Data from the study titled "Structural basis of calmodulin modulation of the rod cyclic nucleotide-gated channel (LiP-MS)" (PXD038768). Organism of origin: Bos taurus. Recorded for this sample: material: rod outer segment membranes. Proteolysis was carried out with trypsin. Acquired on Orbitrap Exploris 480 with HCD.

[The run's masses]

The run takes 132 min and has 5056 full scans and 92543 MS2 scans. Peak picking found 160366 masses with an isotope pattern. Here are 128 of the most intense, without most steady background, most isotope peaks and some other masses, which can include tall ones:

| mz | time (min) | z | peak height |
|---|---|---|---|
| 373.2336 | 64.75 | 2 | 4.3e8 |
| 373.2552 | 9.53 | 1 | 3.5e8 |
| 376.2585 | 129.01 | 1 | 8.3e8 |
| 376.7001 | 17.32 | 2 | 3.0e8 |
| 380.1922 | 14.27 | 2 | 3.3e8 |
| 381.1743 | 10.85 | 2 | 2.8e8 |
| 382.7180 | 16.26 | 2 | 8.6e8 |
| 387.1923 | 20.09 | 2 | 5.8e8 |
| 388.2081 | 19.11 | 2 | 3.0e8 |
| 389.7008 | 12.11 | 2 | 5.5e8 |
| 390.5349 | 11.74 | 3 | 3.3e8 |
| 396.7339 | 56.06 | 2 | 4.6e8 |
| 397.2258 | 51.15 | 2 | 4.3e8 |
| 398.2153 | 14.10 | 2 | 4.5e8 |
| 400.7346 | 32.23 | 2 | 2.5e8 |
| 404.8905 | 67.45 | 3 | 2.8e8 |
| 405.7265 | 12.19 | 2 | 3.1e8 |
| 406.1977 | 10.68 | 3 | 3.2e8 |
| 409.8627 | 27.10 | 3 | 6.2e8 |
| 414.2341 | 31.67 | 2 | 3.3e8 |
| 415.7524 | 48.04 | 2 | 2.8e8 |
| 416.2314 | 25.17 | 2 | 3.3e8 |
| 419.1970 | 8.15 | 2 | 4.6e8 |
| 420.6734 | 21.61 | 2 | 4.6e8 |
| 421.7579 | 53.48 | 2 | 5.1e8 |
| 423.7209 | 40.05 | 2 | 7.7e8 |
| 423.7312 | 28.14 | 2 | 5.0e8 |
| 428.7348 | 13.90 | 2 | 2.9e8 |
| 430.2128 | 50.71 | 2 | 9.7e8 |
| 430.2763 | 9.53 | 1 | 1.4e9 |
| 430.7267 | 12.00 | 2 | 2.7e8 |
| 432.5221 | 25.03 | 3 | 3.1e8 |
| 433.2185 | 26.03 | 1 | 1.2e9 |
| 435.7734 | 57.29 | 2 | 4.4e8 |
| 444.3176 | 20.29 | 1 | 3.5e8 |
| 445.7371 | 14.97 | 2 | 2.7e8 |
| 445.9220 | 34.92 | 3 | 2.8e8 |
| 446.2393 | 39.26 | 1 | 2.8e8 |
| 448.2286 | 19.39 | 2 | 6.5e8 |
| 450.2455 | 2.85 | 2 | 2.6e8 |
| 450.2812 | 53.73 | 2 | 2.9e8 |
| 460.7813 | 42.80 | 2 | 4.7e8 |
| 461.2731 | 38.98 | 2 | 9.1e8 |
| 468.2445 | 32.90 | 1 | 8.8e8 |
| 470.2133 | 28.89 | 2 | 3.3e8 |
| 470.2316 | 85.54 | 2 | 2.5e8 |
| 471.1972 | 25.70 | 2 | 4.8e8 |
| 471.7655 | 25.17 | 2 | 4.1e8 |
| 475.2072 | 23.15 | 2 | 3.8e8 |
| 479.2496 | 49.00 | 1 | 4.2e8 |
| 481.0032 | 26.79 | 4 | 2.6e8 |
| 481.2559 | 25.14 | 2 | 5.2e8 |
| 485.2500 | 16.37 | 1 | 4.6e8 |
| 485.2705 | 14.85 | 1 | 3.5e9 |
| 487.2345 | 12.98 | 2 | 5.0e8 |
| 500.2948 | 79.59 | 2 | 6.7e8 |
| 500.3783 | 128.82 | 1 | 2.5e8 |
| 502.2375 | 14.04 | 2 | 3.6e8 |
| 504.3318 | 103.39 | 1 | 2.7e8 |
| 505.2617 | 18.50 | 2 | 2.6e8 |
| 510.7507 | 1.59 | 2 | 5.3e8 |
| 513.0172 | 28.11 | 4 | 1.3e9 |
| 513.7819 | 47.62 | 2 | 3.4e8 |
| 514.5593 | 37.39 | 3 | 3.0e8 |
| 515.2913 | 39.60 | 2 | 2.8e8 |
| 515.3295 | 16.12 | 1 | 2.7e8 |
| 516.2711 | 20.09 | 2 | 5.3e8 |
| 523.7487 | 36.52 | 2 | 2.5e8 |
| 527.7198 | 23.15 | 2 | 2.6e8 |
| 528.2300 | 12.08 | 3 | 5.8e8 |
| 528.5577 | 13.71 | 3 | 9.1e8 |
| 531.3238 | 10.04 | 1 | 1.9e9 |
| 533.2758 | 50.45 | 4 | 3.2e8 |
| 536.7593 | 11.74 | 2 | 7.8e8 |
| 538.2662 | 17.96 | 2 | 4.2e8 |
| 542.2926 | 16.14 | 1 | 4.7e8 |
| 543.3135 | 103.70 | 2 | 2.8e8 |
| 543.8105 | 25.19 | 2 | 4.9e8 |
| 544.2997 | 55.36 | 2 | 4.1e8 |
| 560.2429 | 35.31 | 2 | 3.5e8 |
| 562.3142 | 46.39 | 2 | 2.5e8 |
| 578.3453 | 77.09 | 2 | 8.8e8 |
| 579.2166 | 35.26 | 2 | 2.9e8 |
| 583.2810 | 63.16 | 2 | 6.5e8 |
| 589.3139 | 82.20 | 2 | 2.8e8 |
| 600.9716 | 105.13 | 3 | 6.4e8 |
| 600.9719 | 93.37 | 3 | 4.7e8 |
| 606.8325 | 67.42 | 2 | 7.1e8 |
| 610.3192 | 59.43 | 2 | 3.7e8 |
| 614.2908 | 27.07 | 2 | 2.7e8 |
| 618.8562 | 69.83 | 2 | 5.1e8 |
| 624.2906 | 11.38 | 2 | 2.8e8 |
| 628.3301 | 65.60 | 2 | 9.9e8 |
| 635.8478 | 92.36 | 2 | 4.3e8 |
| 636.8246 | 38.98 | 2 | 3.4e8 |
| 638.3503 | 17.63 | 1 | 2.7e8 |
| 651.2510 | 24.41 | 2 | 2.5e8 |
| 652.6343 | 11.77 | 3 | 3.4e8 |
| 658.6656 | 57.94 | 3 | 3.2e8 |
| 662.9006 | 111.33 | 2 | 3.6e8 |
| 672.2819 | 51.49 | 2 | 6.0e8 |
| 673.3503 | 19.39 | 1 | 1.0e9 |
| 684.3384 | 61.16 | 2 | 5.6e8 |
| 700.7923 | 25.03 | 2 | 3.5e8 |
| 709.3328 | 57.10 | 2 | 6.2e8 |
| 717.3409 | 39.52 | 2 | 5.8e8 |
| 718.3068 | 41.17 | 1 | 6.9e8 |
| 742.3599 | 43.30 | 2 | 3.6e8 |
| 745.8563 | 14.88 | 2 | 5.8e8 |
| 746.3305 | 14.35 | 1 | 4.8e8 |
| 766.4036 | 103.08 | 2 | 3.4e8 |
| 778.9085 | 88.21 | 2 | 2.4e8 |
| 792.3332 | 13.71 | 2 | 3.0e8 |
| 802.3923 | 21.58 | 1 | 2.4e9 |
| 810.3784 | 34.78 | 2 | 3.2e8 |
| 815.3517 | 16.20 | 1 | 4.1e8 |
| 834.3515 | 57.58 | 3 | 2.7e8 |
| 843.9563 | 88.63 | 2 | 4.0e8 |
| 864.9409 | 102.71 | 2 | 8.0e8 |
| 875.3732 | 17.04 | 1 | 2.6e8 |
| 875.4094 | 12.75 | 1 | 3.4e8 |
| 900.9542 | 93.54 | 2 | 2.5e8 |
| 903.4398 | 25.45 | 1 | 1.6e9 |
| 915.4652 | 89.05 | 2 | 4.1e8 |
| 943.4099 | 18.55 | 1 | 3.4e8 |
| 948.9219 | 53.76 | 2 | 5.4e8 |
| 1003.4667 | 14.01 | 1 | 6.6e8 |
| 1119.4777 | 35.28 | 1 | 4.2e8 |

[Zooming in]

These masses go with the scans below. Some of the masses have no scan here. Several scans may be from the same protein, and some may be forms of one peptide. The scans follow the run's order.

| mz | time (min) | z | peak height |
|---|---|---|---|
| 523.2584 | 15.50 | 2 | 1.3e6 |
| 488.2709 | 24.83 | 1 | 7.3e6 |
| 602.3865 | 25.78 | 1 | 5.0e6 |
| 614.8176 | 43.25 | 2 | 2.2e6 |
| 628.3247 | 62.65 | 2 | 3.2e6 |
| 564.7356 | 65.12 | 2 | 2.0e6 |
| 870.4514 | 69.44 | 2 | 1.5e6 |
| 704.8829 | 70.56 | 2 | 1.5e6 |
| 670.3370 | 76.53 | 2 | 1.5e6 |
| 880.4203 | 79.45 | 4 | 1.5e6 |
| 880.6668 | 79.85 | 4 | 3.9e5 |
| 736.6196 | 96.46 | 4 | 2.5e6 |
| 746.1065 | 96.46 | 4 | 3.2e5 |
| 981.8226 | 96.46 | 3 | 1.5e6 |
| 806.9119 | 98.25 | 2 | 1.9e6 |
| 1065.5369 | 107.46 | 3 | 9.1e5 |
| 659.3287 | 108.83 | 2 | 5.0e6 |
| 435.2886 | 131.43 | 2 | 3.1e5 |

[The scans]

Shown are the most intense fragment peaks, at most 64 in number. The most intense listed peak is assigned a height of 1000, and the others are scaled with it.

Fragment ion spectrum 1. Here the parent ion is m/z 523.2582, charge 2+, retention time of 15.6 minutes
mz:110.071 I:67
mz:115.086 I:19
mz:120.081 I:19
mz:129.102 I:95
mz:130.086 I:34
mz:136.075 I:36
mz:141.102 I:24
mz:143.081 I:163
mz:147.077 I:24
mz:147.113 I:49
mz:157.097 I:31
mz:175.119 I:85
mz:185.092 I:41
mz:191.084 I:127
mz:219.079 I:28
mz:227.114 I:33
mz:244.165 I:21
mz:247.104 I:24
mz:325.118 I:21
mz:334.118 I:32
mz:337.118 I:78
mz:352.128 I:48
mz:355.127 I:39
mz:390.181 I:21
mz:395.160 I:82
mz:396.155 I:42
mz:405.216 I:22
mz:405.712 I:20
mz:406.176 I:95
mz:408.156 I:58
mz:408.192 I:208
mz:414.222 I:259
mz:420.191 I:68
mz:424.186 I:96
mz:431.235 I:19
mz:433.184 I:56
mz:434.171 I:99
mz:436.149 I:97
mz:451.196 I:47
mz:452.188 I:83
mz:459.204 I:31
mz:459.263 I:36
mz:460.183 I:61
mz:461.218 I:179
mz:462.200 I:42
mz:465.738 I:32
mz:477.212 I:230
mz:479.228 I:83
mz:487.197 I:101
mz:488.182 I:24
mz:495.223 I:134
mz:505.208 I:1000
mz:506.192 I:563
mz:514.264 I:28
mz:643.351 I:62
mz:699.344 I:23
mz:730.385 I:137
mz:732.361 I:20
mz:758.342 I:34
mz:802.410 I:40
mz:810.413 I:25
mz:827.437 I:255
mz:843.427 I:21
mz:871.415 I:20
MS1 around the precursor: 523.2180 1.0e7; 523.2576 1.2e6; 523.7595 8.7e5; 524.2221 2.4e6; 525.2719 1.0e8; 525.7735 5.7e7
Marked peaks: {"414.222": "y7++", "827.437": "y7", "730.385": "y6", "191.084": "a2", "129.102": "y1-H2O", "643.351": "y5", "147.113": "y1", "130.086": "y1-NH3", "219.079": "b2", "810.413": "y7-NH3", "405.216": "y7-H2O++", "244.165": "y2", "405.712": "y7-NH3++"}
ID: SMPSNERPK [98%]

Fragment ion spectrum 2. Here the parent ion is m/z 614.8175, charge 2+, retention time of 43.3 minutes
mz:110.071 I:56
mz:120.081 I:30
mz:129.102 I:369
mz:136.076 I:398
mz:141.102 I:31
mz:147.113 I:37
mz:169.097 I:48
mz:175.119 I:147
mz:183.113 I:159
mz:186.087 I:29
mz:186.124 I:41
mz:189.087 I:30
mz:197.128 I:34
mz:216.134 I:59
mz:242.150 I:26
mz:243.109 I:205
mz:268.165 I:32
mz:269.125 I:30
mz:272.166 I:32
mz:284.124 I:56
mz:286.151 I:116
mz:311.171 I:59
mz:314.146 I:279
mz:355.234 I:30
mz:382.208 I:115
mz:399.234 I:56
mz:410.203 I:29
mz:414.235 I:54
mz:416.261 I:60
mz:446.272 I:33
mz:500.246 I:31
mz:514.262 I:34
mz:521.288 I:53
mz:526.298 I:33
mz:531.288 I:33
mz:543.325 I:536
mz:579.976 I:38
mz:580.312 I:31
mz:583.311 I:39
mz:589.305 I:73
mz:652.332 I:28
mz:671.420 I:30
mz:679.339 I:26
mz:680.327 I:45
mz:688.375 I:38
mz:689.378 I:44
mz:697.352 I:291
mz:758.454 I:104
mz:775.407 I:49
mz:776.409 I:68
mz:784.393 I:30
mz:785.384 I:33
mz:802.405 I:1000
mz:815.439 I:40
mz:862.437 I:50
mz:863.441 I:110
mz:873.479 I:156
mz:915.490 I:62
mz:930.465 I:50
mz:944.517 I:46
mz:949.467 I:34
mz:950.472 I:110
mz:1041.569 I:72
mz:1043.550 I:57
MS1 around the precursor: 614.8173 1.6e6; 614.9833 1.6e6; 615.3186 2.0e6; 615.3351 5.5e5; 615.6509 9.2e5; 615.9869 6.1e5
Marked peaks: {"802.405": "y7", "314.146": "b4", "243.109": "b3", "175.119": "y1", "286.151": "a4", "915.490": "y8", "416.261": "y3", "399.234": "y3-NH3", "514.262": "y4-NH3", "785.384": "y7-NH3", "531.288": "y4", "784.393": "y7-H2O", "410.203": "b5-NH3"}
ID: AGNAIPSSDQIR [98%]

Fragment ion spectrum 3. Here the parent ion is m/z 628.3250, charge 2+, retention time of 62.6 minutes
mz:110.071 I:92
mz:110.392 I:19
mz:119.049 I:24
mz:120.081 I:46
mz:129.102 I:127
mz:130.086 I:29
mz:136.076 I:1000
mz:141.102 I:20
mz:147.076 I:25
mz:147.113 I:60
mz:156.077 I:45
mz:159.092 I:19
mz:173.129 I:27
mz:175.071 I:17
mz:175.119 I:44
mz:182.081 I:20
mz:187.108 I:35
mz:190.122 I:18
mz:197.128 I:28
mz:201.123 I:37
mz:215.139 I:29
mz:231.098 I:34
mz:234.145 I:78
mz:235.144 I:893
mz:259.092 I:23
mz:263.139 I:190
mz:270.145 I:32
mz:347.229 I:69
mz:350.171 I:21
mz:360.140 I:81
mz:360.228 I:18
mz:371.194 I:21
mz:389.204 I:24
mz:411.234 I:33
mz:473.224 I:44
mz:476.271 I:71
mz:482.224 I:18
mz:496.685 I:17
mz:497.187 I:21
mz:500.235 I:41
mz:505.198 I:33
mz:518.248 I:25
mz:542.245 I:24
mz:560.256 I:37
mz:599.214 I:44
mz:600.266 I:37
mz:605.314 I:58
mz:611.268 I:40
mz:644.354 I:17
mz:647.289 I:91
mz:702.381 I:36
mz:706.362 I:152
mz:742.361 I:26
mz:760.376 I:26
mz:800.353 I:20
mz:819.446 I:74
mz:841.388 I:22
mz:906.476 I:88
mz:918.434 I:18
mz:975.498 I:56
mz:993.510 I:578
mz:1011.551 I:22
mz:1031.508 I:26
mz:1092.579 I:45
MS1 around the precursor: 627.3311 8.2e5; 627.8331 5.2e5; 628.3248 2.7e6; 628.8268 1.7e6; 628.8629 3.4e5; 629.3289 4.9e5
Marked peaks: {"136.076": "Y immonium", "235.144": "a2", "993.510": "y9", "263.139": "b2", "706.362": "y6", "129.102": "y1-H2O", "906.476": "y8", "360.140": "internal-TEE", "234.145": "y2", "819.446": "y7", "476.271": "y4", "347.229": "y3", "147.113": "y1", "605.314": "y5", "975.498": "y9-H2O", "1092.579": "y10", "473.224": "internal-LTEE", "201.123": "internal-SL", "187.108": "internal-VS", "231.098": "internal-TE", "130.086": "y1-NH3", "215.139": "internal-LT", "197.128": "internal-LT-H2O", "173.129": "internal-SL-CO", "147.076": "internal-SS-CO", "389.204": "internal-SSLT", "259.092": "internal-EE", "350.171": "b3", "175.071": "internal-SS"}
ID: YVSSLTEEISK [99%]

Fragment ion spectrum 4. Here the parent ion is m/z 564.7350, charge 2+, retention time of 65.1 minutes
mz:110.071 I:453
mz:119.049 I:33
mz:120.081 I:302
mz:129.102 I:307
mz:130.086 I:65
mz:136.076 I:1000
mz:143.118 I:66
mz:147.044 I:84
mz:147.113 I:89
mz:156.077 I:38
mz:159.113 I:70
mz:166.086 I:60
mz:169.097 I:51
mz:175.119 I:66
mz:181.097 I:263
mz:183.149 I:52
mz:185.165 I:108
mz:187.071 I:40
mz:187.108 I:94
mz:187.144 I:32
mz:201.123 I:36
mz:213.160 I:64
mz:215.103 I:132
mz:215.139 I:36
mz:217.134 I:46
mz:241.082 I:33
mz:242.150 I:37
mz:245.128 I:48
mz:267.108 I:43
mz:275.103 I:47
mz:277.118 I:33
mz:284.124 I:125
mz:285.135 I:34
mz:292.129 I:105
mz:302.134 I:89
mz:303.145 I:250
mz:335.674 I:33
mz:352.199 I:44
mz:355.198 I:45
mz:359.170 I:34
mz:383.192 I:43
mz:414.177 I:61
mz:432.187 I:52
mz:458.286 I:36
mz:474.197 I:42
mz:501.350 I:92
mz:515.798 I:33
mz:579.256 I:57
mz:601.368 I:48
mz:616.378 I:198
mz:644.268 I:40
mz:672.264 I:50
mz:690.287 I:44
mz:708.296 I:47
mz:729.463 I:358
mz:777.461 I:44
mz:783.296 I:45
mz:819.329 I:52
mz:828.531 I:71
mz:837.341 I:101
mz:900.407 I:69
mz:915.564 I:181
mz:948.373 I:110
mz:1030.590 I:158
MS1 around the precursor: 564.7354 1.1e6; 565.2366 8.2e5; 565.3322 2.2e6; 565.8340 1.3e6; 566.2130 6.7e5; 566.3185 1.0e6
Marked peaks: {"136.076": "Y immonium", "110.071": "H immonium", "120.081": "F immonium", "303.145": "y2", "948.373": "y7-NH3", "292.129": "b2", "837.341": "y6", "414.177": "y3-H2O", "166.086": "y1", "579.256": "y4", "432.187": "y3", "819.329": "y6-H2O", "275.103": "b2-NH3", "708.296": "y5", "690.287": "y5-H2O", "267.108": "internal-EH", "474.197": "y7-H2O++", "285.135": "y2-H2O", "277.118": "internal-EF"}
ID: YQEEFEHF [99%]

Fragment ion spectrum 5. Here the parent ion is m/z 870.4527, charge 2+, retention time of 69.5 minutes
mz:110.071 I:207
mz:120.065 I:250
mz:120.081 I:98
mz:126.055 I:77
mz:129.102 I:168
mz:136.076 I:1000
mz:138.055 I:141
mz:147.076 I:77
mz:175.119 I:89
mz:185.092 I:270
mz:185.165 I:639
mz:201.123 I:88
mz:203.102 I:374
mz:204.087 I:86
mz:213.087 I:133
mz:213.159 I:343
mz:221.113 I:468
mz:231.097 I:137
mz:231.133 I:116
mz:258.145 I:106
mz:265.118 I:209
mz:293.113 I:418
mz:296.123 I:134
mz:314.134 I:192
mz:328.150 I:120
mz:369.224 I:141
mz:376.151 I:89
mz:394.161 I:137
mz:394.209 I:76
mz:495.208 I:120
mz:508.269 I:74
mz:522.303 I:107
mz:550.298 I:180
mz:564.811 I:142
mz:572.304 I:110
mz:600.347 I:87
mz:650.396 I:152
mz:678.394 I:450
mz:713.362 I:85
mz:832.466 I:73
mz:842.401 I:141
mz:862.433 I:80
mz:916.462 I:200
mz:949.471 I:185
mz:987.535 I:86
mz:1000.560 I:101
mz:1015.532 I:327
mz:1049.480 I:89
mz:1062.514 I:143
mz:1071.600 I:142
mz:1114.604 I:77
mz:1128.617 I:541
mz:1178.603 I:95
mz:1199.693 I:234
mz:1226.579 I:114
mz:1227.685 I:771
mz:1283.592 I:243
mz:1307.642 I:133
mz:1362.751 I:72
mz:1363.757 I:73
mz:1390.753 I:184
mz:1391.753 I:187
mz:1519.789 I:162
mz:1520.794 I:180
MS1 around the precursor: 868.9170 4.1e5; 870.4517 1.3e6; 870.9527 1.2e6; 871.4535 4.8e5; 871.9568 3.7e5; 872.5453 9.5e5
Marked peaks: {"136.076": "Y immonium", "1227.685": "b14", "185.165": "a2", "1128.617": "b13", "221.113": "y2", "678.394": "b7", "293.113": "internal-YE", "203.102": "y2-H2O", "213.159": "b2", "120.065": "y1", "1199.693": "a14", "265.118": "internal-YE-CO", "110.071": "H immonium", "1391.753": "b15 isotope", "1390.753": "b15", "1520.794": "b16 isotope", "1519.789": "b16", "650.396": "a7", "1062.514": "y11", "564.811": "b13++", "1071.600": "b12", "394.161": "internal-YET", "231.097": "internal-ET", "213.087": "internal-ET-H2O", "495.208": "y4-H2O", "258.145": "internal-SGI", "1000.560": "b11", "376.151": "internal-YET-H2O", "394.209": "internal-PGPAA", "832.466": "b9", "1363.757": "a15 isotope", "1362.751": "a15"}
ID: LVSGIAHPGPAAGVYETT [99%]

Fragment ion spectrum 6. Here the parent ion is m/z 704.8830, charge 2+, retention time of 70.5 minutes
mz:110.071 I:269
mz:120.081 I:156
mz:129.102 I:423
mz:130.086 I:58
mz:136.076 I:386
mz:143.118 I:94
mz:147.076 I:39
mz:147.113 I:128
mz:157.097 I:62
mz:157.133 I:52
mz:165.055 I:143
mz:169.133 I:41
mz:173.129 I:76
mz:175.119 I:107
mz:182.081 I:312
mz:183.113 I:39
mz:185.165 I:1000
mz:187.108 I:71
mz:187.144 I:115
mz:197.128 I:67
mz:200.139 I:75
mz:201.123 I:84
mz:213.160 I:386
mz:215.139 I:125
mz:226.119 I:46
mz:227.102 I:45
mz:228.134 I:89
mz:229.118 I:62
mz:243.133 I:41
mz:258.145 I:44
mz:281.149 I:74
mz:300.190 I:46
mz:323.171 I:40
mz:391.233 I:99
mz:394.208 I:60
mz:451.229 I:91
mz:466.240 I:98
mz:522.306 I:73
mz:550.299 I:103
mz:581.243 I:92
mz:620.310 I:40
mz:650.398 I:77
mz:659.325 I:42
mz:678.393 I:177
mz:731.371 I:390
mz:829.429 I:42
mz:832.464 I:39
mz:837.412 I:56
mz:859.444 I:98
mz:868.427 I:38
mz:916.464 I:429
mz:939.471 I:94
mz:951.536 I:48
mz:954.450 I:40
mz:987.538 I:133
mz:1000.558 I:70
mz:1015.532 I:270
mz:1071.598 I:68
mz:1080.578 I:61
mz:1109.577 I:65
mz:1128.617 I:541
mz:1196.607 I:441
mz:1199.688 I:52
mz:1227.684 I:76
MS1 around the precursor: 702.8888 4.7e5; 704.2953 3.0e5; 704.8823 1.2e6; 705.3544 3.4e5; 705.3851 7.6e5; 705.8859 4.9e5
Relative to scan 5, this peptide measures about 331.14 Da lighter. Shared peaks include scan 5's b2, b7, b9, b11, b12, b13 and b14. Shifted by that mass: that scan's y11 to 731.371 (y8 here).
Marked peaks: {"185.165": "a2", "1128.617": "b13", "1196.607": "y13", "129.102": "internal-GV-CO", "731.371": "y8", "136.076": "Y immonium", "213.160": "b2", "182.081": "y1", "110.071": "H immonium", "678.393": "b7", "939.471": "y10", "451.229": "internal-PGPAAG", "228.134": "internal-AGV", "650.398": "a7", "1227.684": "b14", "281.149": "y2", "187.108": "internal-VS", "1000.558": "b11", "1071.598": "b12", "1109.577": "y12", "157.097": "internal-GV", "394.208": "internal-PGPAA", "1199.688": "a14", "300.190": "b3", "226.119": "internal-GPA", "258.145": "internal-SGI", "323.171": "internal-PGPA", "832.464": "b9", "868.427": "y9"}
ID: LVSGIAHPGPAAGVY [99%]

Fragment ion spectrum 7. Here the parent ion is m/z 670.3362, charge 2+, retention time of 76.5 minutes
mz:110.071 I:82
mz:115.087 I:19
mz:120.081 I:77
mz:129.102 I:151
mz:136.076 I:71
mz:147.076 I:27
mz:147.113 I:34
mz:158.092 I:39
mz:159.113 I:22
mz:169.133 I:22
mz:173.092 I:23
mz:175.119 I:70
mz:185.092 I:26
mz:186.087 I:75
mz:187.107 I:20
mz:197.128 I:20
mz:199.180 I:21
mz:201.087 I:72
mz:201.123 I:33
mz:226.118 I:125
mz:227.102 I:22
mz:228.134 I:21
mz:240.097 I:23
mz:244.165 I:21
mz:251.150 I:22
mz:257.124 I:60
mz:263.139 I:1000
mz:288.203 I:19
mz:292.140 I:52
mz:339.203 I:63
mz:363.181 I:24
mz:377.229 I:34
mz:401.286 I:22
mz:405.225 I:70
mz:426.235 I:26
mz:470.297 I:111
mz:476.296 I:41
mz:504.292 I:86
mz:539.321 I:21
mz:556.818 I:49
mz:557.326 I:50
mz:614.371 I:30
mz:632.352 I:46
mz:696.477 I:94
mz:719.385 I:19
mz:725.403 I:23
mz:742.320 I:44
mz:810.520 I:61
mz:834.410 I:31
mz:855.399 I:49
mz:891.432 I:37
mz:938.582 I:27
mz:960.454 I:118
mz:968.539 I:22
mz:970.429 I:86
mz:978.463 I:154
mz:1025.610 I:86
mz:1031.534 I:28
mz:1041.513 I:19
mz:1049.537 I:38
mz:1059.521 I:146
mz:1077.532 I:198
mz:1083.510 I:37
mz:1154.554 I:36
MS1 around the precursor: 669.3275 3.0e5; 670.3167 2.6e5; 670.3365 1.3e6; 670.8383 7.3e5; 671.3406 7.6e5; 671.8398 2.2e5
Marked peaks: {"263.139": "y2", "1077.532": "b11", "978.463": "b10", "1059.521": "b11-H2O", "960.454": "b10-H2O", "504.292": "b5", "110.071": "H immonium", "120.081": "F immonium", "405.225": "b4", "292.140": "b3", "632.352": "b6", "476.296": "a5", "1049.537": "a11", "891.432": "b9", "377.229": "a4", "834.410": "b8", "169.133": "internal-VP-CO", "159.113": "internal-SV-CO", "251.150": "internal-HL", "228.134": "internal-VQ", "197.128": "internal-VP", "187.107": "internal-SV", "719.385": "b7"}
ID: GPHLVQSDGSVPF [99%]

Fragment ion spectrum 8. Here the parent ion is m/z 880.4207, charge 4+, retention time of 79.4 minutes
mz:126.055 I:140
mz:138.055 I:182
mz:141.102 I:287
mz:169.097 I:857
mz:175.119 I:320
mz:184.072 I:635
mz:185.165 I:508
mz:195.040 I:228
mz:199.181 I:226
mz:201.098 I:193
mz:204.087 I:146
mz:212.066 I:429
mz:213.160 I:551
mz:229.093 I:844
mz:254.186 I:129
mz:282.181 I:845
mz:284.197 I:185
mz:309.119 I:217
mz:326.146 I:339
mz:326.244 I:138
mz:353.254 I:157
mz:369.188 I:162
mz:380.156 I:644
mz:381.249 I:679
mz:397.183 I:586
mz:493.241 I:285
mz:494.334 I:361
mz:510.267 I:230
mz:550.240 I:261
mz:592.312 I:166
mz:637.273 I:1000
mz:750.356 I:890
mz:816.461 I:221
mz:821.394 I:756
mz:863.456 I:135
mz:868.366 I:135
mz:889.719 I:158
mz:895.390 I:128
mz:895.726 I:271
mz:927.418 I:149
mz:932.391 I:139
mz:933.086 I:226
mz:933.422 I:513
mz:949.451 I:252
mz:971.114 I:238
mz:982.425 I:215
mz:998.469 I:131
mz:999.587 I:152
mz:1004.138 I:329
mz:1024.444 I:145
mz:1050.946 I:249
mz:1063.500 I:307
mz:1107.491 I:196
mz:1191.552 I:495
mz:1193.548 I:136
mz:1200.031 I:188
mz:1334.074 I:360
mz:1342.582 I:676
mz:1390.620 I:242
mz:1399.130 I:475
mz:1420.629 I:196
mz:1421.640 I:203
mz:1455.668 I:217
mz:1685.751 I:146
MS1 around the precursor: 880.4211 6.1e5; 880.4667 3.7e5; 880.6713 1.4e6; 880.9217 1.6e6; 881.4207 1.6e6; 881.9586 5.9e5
Marked peaks: {"637.273": "y5", "750.356": "y6", "169.097": "internal-PA", "282.181": "internal-PAI", "229.093": "b2", "821.394": "y7", "381.249": "internal-PAIV", "1342.582": "y24++", "380.156": "b4-NH3", "397.183": "b4", "213.160": "internal-IV", "933.422": "y25+++ isotope", "185.165": "internal-IV-CO", "1191.552": "y11", "1399.130": "y25++", "212.066": "b2-NH3", "494.334": "internal-PAIVI", "1334.074": "y24-NH3++", "326.146": "b3", "175.119": "y1", "1063.500": "y9", "141.102": "internal-PA-CO", "493.241": "b5-NH3", "895.726": "y24+++ isotope", "550.240": "y4", "949.451": "y8", "1050.946": "y18++", "1390.620": "y25-NH3++", "510.267": "b5", "933.086": "y25+++", "1455.668": "y26++", "309.119": "b3-NH3", "982.425": "y17++", "1421.640": "y13 isotope", "1107.491": "y19++", "1420.629": "y13", "201.098": "a2", "1200.031": "y21++", "284.197": "internal-AIV", "592.312": "b6-NH3", "369.188": "a4", "1685.751": "y15", "326.244": "internal-IVI", "895.390": "y24+++"}
ID: NNPAIVIIGNNGQIHYDHQNDGANQALSSC[+57.0215]QR [99%]

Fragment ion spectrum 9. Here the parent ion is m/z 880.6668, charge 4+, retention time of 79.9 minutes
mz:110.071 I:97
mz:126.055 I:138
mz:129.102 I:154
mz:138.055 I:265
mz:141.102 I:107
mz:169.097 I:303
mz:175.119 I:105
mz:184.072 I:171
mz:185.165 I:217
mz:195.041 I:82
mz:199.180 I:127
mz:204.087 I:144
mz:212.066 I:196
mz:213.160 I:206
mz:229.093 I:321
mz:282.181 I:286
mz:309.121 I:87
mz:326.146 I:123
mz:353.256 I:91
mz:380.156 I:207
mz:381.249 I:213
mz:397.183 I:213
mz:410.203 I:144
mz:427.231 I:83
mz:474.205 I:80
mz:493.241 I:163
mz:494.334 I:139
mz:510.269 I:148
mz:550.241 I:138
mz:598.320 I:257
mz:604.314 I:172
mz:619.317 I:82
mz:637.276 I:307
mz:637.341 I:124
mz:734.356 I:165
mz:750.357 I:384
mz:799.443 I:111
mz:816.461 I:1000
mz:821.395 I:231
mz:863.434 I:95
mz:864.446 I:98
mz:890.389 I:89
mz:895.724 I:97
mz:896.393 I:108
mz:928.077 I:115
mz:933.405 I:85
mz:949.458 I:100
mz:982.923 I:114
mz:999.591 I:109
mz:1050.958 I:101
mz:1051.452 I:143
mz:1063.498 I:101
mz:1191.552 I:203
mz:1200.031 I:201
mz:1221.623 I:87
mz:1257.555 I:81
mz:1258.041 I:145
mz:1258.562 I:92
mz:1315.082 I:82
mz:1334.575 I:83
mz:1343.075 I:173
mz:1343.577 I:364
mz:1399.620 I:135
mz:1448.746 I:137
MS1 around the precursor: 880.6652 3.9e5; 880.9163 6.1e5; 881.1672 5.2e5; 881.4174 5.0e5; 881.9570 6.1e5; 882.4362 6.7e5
Relative to scan 8, the neutral mass is about 0.98 Da heavier. The peaks in common include scan 8's y5, y6, y7, y8, y9, y11, y18++ and y21++. Shifted by that mass, divided by the ion's charge: scan 8's y24++ to 1343.075, y24+++ to 895.724, y25++ to 1399.620, y25+++ to 933.405.
Marked peaks: {"750.357": "y6", "1343.577": "y24++ isotope", "229.093": "b2", "637.276": "y5", "282.181": "internal-PAI", "821.395": "y7", "397.183": "b4", "381.249": "internal-PAIV", "380.156": "b4-NH3", "1191.552": "y11", "1200.031": "y21++", "212.066": "b2-NH3", "1343.075": "y24++", "493.241": "b5-NH3", "510.269": "b5", "1051.452": "y18++ isotope", "494.334": "internal-PAIVI", "550.241": "y4", "1399.620": "y25++", "326.146": "b3", "175.119": "y1", "1063.498": "y9", "1050.958": "y18++", "949.458": "y8", "110.071": "H immonium", "895.724": "y24+++", "309.121": "b3-NH3", "933.405": "y25+++", "1334.575": "y24-NH3++", "427.231": "internal-NQAL", "1257.555": "y22++"}
ID: NNPAIVIIGNN[+0.9840]GQIHYDHQNDGANQALSSC[+57.0215]QR [85%]

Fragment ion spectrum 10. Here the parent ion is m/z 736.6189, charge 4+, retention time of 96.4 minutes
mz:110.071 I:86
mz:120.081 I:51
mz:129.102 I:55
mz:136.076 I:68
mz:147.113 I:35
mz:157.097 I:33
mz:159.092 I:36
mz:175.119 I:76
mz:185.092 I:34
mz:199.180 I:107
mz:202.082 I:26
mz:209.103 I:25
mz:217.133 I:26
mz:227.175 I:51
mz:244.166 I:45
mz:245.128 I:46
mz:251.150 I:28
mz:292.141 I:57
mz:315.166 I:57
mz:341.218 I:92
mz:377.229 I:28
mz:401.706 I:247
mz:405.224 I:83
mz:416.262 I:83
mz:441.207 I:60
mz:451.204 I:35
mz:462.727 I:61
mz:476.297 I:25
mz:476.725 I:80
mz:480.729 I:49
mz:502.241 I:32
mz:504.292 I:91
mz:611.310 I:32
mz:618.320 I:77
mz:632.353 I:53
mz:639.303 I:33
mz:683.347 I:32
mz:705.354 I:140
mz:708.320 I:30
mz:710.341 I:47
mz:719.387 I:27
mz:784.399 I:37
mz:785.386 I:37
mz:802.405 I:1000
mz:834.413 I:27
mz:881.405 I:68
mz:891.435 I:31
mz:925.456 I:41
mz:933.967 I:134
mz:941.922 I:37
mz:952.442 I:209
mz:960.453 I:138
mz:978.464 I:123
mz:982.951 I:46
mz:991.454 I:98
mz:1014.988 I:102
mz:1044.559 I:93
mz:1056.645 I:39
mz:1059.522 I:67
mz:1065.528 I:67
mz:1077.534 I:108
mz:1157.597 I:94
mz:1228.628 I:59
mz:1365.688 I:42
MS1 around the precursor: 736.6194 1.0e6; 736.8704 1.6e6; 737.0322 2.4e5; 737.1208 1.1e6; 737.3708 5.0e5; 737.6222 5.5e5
Relative to scan 7, this peptide measures about 1603.79 Da heavier. The peaks in common include scan 7's b4, b5, b6, b7, b8, b9, b10 and b11.
Marked peaks: {"802.405": "y7", "401.706": "y7++", "705.354": "y6", "960.453": "b10-H2O", "933.967": "y17++", "978.464": "b10", "1077.534": "b11", "1014.988": "b20++", "1157.597": "y11", "341.218": "internal-LVQ", "504.292": "b5", "110.071": "H immonium", "416.262": "y3", "405.224": "b4", "618.320": "y5", "175.119": "y1", "1059.522": "b11-H2O", "1228.628": "y12", "292.141": "b3", "315.166": "internal-VQS", "632.353": "b6", "120.081": "F immonium", "480.729": "b10-H2O++", "710.341": "internal-PFWAHA", "245.128": "internal-PF", "1365.688": "y13", "925.456": "y17-NH3++", "785.386": "y7-NH3", "784.399": "y7-H2O", "159.092": "W immonium", "185.092": "internal-PS", "639.303": "internal-PFWAH", "157.097": "internal-PS-CO", "683.347": "y13++", "502.241": "internal-PFWA", "891.435": "b9", "251.150": "internal-HL", "377.229": "a4", "834.413": "b8", "719.387": "b7", "217.133": "internal-PF-CO", "209.103": "internal-AH", "476.297": "a5"}
ID: GPHLVQSDGSVPFWAHAGNAIPSSDQIR [99%]

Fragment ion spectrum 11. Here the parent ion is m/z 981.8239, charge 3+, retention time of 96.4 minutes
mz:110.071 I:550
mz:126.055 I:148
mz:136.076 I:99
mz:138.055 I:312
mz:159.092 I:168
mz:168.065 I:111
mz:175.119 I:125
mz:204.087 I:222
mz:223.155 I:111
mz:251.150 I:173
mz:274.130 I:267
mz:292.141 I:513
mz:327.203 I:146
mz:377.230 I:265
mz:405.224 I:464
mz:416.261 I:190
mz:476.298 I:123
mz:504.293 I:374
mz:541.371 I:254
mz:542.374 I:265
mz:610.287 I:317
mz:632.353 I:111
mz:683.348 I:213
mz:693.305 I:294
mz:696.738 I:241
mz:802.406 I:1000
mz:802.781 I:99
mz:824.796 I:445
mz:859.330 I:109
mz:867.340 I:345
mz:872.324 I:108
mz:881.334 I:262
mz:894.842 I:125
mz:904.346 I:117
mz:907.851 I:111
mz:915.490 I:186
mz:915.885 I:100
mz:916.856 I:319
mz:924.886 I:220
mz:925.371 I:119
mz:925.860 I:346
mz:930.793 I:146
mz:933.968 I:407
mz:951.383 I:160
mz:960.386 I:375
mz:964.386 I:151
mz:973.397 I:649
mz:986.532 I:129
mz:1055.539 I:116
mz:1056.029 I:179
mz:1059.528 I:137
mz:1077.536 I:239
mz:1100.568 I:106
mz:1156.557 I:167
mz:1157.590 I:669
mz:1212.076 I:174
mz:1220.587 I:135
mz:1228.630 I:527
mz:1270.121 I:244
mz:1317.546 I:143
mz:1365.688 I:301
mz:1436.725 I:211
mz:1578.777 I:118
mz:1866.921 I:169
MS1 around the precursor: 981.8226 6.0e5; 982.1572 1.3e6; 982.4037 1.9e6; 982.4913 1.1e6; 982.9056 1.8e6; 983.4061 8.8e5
The same neutral mass as scan 10, in a different charge state and at about the same time. The peaks in common include scan 10's y1, y3, y7, y11, y12, y13, y13++ and y17++.
Marked peaks: {"802.406": "y7", "1157.590": "y11", "110.071": "H immonium", "1228.630": "y12", "292.141": "b3", "405.224": "b4", "933.968": "y17++", "504.293": "b5", "1365.688": "y13", "274.130": "b3-H2O", "377.230": "a4", "1270.121": "y24++", "1077.536": "b11", "683.348": "y13++", "1436.725": "y14", "416.261": "y3", "915.490": "y8", "1212.076": "y23-NH3++", "251.150": "internal-HL", "1866.921": "y17", "159.092": "W immonium", "1156.557": "y22++", "1059.528": "b11-H2O", "1220.587": "y23++", "986.532": "y9", "175.119": "y1", "476.298": "a5", "1578.777": "b15", "632.353": "b6", "223.155": "internal-HL-CO", "1100.568": "y10"}
ID: GPHLVQSDGSVPFWAHAGNAIPSSDQIR [99%]

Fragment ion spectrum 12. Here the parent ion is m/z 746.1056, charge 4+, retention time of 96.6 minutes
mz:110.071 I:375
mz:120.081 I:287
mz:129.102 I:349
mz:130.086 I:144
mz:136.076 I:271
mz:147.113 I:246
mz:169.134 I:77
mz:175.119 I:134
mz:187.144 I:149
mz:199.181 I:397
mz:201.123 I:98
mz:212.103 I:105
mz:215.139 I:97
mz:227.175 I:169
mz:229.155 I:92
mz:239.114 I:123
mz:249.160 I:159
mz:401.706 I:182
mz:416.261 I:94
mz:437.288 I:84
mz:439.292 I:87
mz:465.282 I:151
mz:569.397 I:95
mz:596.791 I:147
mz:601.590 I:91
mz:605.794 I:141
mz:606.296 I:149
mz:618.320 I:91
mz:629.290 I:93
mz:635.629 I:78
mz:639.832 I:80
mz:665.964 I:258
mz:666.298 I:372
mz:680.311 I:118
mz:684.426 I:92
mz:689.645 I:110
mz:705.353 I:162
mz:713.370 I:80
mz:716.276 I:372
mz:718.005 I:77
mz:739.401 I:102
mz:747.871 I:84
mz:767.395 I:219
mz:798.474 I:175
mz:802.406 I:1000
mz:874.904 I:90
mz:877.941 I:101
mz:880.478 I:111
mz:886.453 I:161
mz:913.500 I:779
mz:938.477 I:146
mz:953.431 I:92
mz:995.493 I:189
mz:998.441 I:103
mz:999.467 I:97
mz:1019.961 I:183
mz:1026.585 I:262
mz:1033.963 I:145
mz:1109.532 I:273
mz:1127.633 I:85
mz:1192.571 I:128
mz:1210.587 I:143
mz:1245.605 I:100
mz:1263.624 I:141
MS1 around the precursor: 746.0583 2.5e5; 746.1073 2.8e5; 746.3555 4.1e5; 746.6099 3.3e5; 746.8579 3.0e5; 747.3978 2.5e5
Marked peaks: {"802.406": "y7", "110.071": "H immonium", "666.298": "b19+++ isotope", "120.081": "F immonium", "665.964": "b19+++", "401.706": "y7++", "705.353": "y6", "1033.963": "b20++", "175.119": "y1", "689.645": "b20+++", "998.441": "b19++", "416.261": "y3", "618.320": "y5"}
ID: GPHLVQSDGSVPFWAHAGNAIPSSDQIR with a calcium ion in place of two protons (+37.947 Da) (unlocalised) [40%]

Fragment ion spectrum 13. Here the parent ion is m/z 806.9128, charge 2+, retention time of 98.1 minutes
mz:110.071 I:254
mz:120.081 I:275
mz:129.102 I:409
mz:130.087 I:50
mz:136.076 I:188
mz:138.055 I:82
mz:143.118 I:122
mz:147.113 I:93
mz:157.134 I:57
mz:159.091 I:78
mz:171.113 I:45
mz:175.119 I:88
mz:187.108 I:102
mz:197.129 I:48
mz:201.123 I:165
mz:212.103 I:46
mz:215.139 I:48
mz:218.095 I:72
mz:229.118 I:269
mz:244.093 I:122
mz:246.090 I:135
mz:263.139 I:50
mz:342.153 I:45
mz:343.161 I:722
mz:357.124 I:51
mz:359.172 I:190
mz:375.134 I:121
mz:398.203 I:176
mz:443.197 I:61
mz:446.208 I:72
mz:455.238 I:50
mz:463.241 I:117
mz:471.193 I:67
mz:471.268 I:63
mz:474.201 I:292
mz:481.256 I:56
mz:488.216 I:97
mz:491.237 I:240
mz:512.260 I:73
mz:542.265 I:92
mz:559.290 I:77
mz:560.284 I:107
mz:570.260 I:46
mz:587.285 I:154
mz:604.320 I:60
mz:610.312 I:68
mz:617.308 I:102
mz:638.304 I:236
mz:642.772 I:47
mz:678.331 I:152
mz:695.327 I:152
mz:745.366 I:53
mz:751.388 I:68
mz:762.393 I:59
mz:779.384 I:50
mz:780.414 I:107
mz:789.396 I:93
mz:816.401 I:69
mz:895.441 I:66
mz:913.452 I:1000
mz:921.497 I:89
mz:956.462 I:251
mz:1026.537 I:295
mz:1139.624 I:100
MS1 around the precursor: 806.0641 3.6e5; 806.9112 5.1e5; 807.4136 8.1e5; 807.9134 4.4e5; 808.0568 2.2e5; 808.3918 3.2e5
Marked peaks: {"913.452": "y9", "343.161": "b3", "1026.537": "y10", "474.201": "b4", "120.081": "F immonium", "229.118": "b2", "110.071": "H immonium", "491.237": "internal-PAQGH", "638.304": "internal-PAQGHF", "359.172": "internal-NMI", "201.123": "a2", "587.285": "b5", "246.090": "internal-NM", "244.093": "internal-EN", "143.118": "internal-GI-CO", "375.134": "internal-ENM", "560.284": "y5", "617.308": "y6", "1139.624": "y11", "488.216": "internal-ENMI", "559.290": "a5", "446.208": "a4", "218.095": "internal-NM-CO", "816.401": "y8", "895.441": "y9-H2O", "745.366": "y7", "357.124": "internal-ENM-H2O", "455.238": "internal-HFGI", "570.260": "b5-NH3", "171.113": "internal-GI", "342.153": "internal-GHF"}
ID: VENMIIPAQGHFGIS [99%]

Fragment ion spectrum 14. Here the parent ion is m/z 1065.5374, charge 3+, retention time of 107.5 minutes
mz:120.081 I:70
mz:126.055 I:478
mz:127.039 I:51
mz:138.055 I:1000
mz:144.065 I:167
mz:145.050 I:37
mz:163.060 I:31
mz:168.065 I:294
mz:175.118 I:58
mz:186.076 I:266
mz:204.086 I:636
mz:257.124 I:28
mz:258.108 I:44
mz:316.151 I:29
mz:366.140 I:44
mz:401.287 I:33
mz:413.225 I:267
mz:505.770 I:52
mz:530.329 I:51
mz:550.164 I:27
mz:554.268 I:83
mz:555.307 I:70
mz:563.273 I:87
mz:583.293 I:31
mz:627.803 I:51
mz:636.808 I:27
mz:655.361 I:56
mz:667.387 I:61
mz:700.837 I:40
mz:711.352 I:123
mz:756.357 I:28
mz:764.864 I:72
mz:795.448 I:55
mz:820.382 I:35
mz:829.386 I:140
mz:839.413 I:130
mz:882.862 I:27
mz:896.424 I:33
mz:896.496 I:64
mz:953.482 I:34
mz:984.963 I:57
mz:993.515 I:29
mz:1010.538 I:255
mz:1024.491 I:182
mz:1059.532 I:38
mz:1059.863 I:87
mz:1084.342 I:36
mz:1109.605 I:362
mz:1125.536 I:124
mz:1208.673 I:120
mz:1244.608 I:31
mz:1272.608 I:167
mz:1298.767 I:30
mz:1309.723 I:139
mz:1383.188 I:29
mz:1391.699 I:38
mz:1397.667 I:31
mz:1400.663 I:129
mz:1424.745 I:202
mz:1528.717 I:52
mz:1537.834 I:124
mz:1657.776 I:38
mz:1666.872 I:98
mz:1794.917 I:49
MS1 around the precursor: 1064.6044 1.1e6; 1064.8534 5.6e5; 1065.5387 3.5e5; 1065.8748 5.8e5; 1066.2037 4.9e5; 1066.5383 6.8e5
Marked peaks: {"1109.605": "y9", "413.225": "b5", "1010.538": "y8", "1424.745": "y12", "1024.491": "b11", "1272.608": "b13", "829.386": "b16++", "1309.723": "y11", "839.413": "b9", "1400.663": "b14", "1537.834": "y13", "1125.536": "b12", "711.352": "b8", "1208.673": "y10", "1666.872": "y14", "1059.863": "parent-NH3+++", "563.273": "b12++", "554.268": "b12-H2O++", "764.864": "b15++", "555.307": "y9++", "120.081": "F immonium", "896.496": "y7", "667.387": "y5", "175.118": "y1", "984.963": "b19-H2O++", "655.361": "y11++", "795.448": "y6", "505.770": "y8++", "1528.717": "b15", "627.803": "b13-H2O++", "530.329": "y4", "1794.917": "y15", "258.108": "internal-QE", "700.837": "b14++", "1059.532": "parent-H2O+++", "1657.776": "b16", "1391.699": "y24++", "820.382": "b16-H2O++", "953.482": "y16-NH3++", "401.287": "y3", "896.424": "b10", "1244.608": "a13", "583.293": "b7", "1397.667": "b26++", "993.515": "y8-NH3", "1383.188": "y24-NH3++", "316.151": "internal-DTV", "257.124": "internal-QQ", "756.357": "b15-NH3++", "636.808": "b13++"}
ID: RGAGAP[+15.9949]GQQGQTFQQELDTVVNTQHEILR [75%]

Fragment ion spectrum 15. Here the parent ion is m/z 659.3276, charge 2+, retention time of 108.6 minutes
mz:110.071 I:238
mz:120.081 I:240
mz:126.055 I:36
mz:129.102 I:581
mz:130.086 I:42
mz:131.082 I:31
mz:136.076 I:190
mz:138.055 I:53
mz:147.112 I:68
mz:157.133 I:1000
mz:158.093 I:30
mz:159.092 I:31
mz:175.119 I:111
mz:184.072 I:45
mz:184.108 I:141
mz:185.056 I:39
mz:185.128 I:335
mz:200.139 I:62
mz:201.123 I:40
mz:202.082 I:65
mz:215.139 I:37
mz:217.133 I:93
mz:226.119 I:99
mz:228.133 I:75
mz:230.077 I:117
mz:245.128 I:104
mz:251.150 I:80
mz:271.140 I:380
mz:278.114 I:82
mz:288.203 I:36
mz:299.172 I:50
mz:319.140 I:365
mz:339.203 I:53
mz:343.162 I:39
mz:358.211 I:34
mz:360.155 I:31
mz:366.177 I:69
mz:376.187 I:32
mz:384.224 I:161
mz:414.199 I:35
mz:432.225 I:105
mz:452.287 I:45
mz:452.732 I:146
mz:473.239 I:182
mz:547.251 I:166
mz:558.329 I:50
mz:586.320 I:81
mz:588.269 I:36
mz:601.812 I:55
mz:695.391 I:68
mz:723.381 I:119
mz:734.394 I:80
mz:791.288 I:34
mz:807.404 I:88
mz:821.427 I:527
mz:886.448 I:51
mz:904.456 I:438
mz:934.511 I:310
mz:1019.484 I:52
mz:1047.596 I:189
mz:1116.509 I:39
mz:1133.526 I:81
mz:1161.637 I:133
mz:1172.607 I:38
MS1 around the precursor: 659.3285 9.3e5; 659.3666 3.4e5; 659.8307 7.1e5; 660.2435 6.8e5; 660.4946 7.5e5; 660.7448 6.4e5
Marked peaks: {"904.456": "y7", "547.251": "y4", "452.732": "y7++", "175.119": "y1", "432.225": "y3", "1019.484": "y8", "299.172": "b2", "414.199": "b3", "158.093": "a1"}
ID: [+57.0215]-QLDMILDEQR [40%]

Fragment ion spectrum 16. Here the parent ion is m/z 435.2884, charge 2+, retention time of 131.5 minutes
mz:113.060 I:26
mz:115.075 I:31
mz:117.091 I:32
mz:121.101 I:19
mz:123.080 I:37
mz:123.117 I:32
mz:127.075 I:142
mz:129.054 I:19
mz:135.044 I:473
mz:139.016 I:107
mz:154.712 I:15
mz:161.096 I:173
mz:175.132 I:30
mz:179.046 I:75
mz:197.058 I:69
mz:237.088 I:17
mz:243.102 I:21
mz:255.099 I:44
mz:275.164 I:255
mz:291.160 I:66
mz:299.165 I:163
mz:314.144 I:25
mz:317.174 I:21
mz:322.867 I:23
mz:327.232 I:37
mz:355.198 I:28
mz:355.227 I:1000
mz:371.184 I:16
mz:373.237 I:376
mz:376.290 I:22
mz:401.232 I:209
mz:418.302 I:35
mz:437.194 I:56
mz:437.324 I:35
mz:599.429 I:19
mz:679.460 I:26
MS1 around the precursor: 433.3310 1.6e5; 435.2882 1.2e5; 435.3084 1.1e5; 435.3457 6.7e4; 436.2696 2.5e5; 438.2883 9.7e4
Marked peaks: none
ID: no peptide assigned

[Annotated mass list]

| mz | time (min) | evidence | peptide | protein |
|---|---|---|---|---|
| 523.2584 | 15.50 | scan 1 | SMPSNERPK | LMAN1 |
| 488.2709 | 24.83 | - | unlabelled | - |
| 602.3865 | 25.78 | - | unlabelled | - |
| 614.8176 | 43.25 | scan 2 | AGNAIPSSDQIR | LMAN1 |
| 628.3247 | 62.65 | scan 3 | YVSSLTEEISK | LMAN1 |
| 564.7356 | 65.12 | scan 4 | YQEEFEHF | LMAN1 |
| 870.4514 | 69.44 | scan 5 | LVSGIAHPGPAAGVYETT | LMAN1 |
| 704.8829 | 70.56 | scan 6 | LVSGIAHPGPAAGVY | LMAN1 |
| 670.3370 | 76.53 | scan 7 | GPHLVQSDGSVPF | LMAN1 |
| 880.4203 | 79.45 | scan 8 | NNPAIVIIGNNGQIHYDHQNDGANQALSSC[+57.0215]QR | LMAN1 |
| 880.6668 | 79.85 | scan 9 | NNPAIVIIGNN[+0.9840]GQIHYDHQNDGANQALSSC[+57.0215]QR | LMAN1 |
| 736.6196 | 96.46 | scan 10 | GPHLVQSDGSVPFWAHAGNAIPSSDQIR | LMAN1 |
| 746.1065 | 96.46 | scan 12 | GPHLVQSDGSVPFWAHAGNAIPSSDQIR, carrying a calcium ion in place of two protons (+37.947 Da) at an undetermined site (only a guess) | LMAN1, if the peptide is right |
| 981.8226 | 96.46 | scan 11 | GPHLVQSDGSVPFWAHAGNAIPSSDQIR | LMAN1 |
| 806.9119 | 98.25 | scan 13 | VENMIIPAQGHFGIS | LMAN1 |
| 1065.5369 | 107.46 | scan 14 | RGAGAP[+15.9949]GQQGQTFQQELDTVVNTQHEILR (uncertain) | LMAN1, if the peptide is right |
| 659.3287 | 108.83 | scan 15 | [+57.0215]-QLDMILDEQR (only a guess) | LMAN1, if the peptide is right |
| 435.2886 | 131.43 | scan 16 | unlabelled | - |

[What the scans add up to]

- Scans 1, 2, 3, 4, 5, 6, 7, 8, 9, 10, 11 and 13: 10 peptides of Lectin, mannose binding 1 (LMAN1, F1ME46). These scans cover residues 112-139, 219-250, 291-305, 347-354, 420-430, 474-491 and 515-523 of its 568 residues. Scans 12, 14 and 15 may belong here too.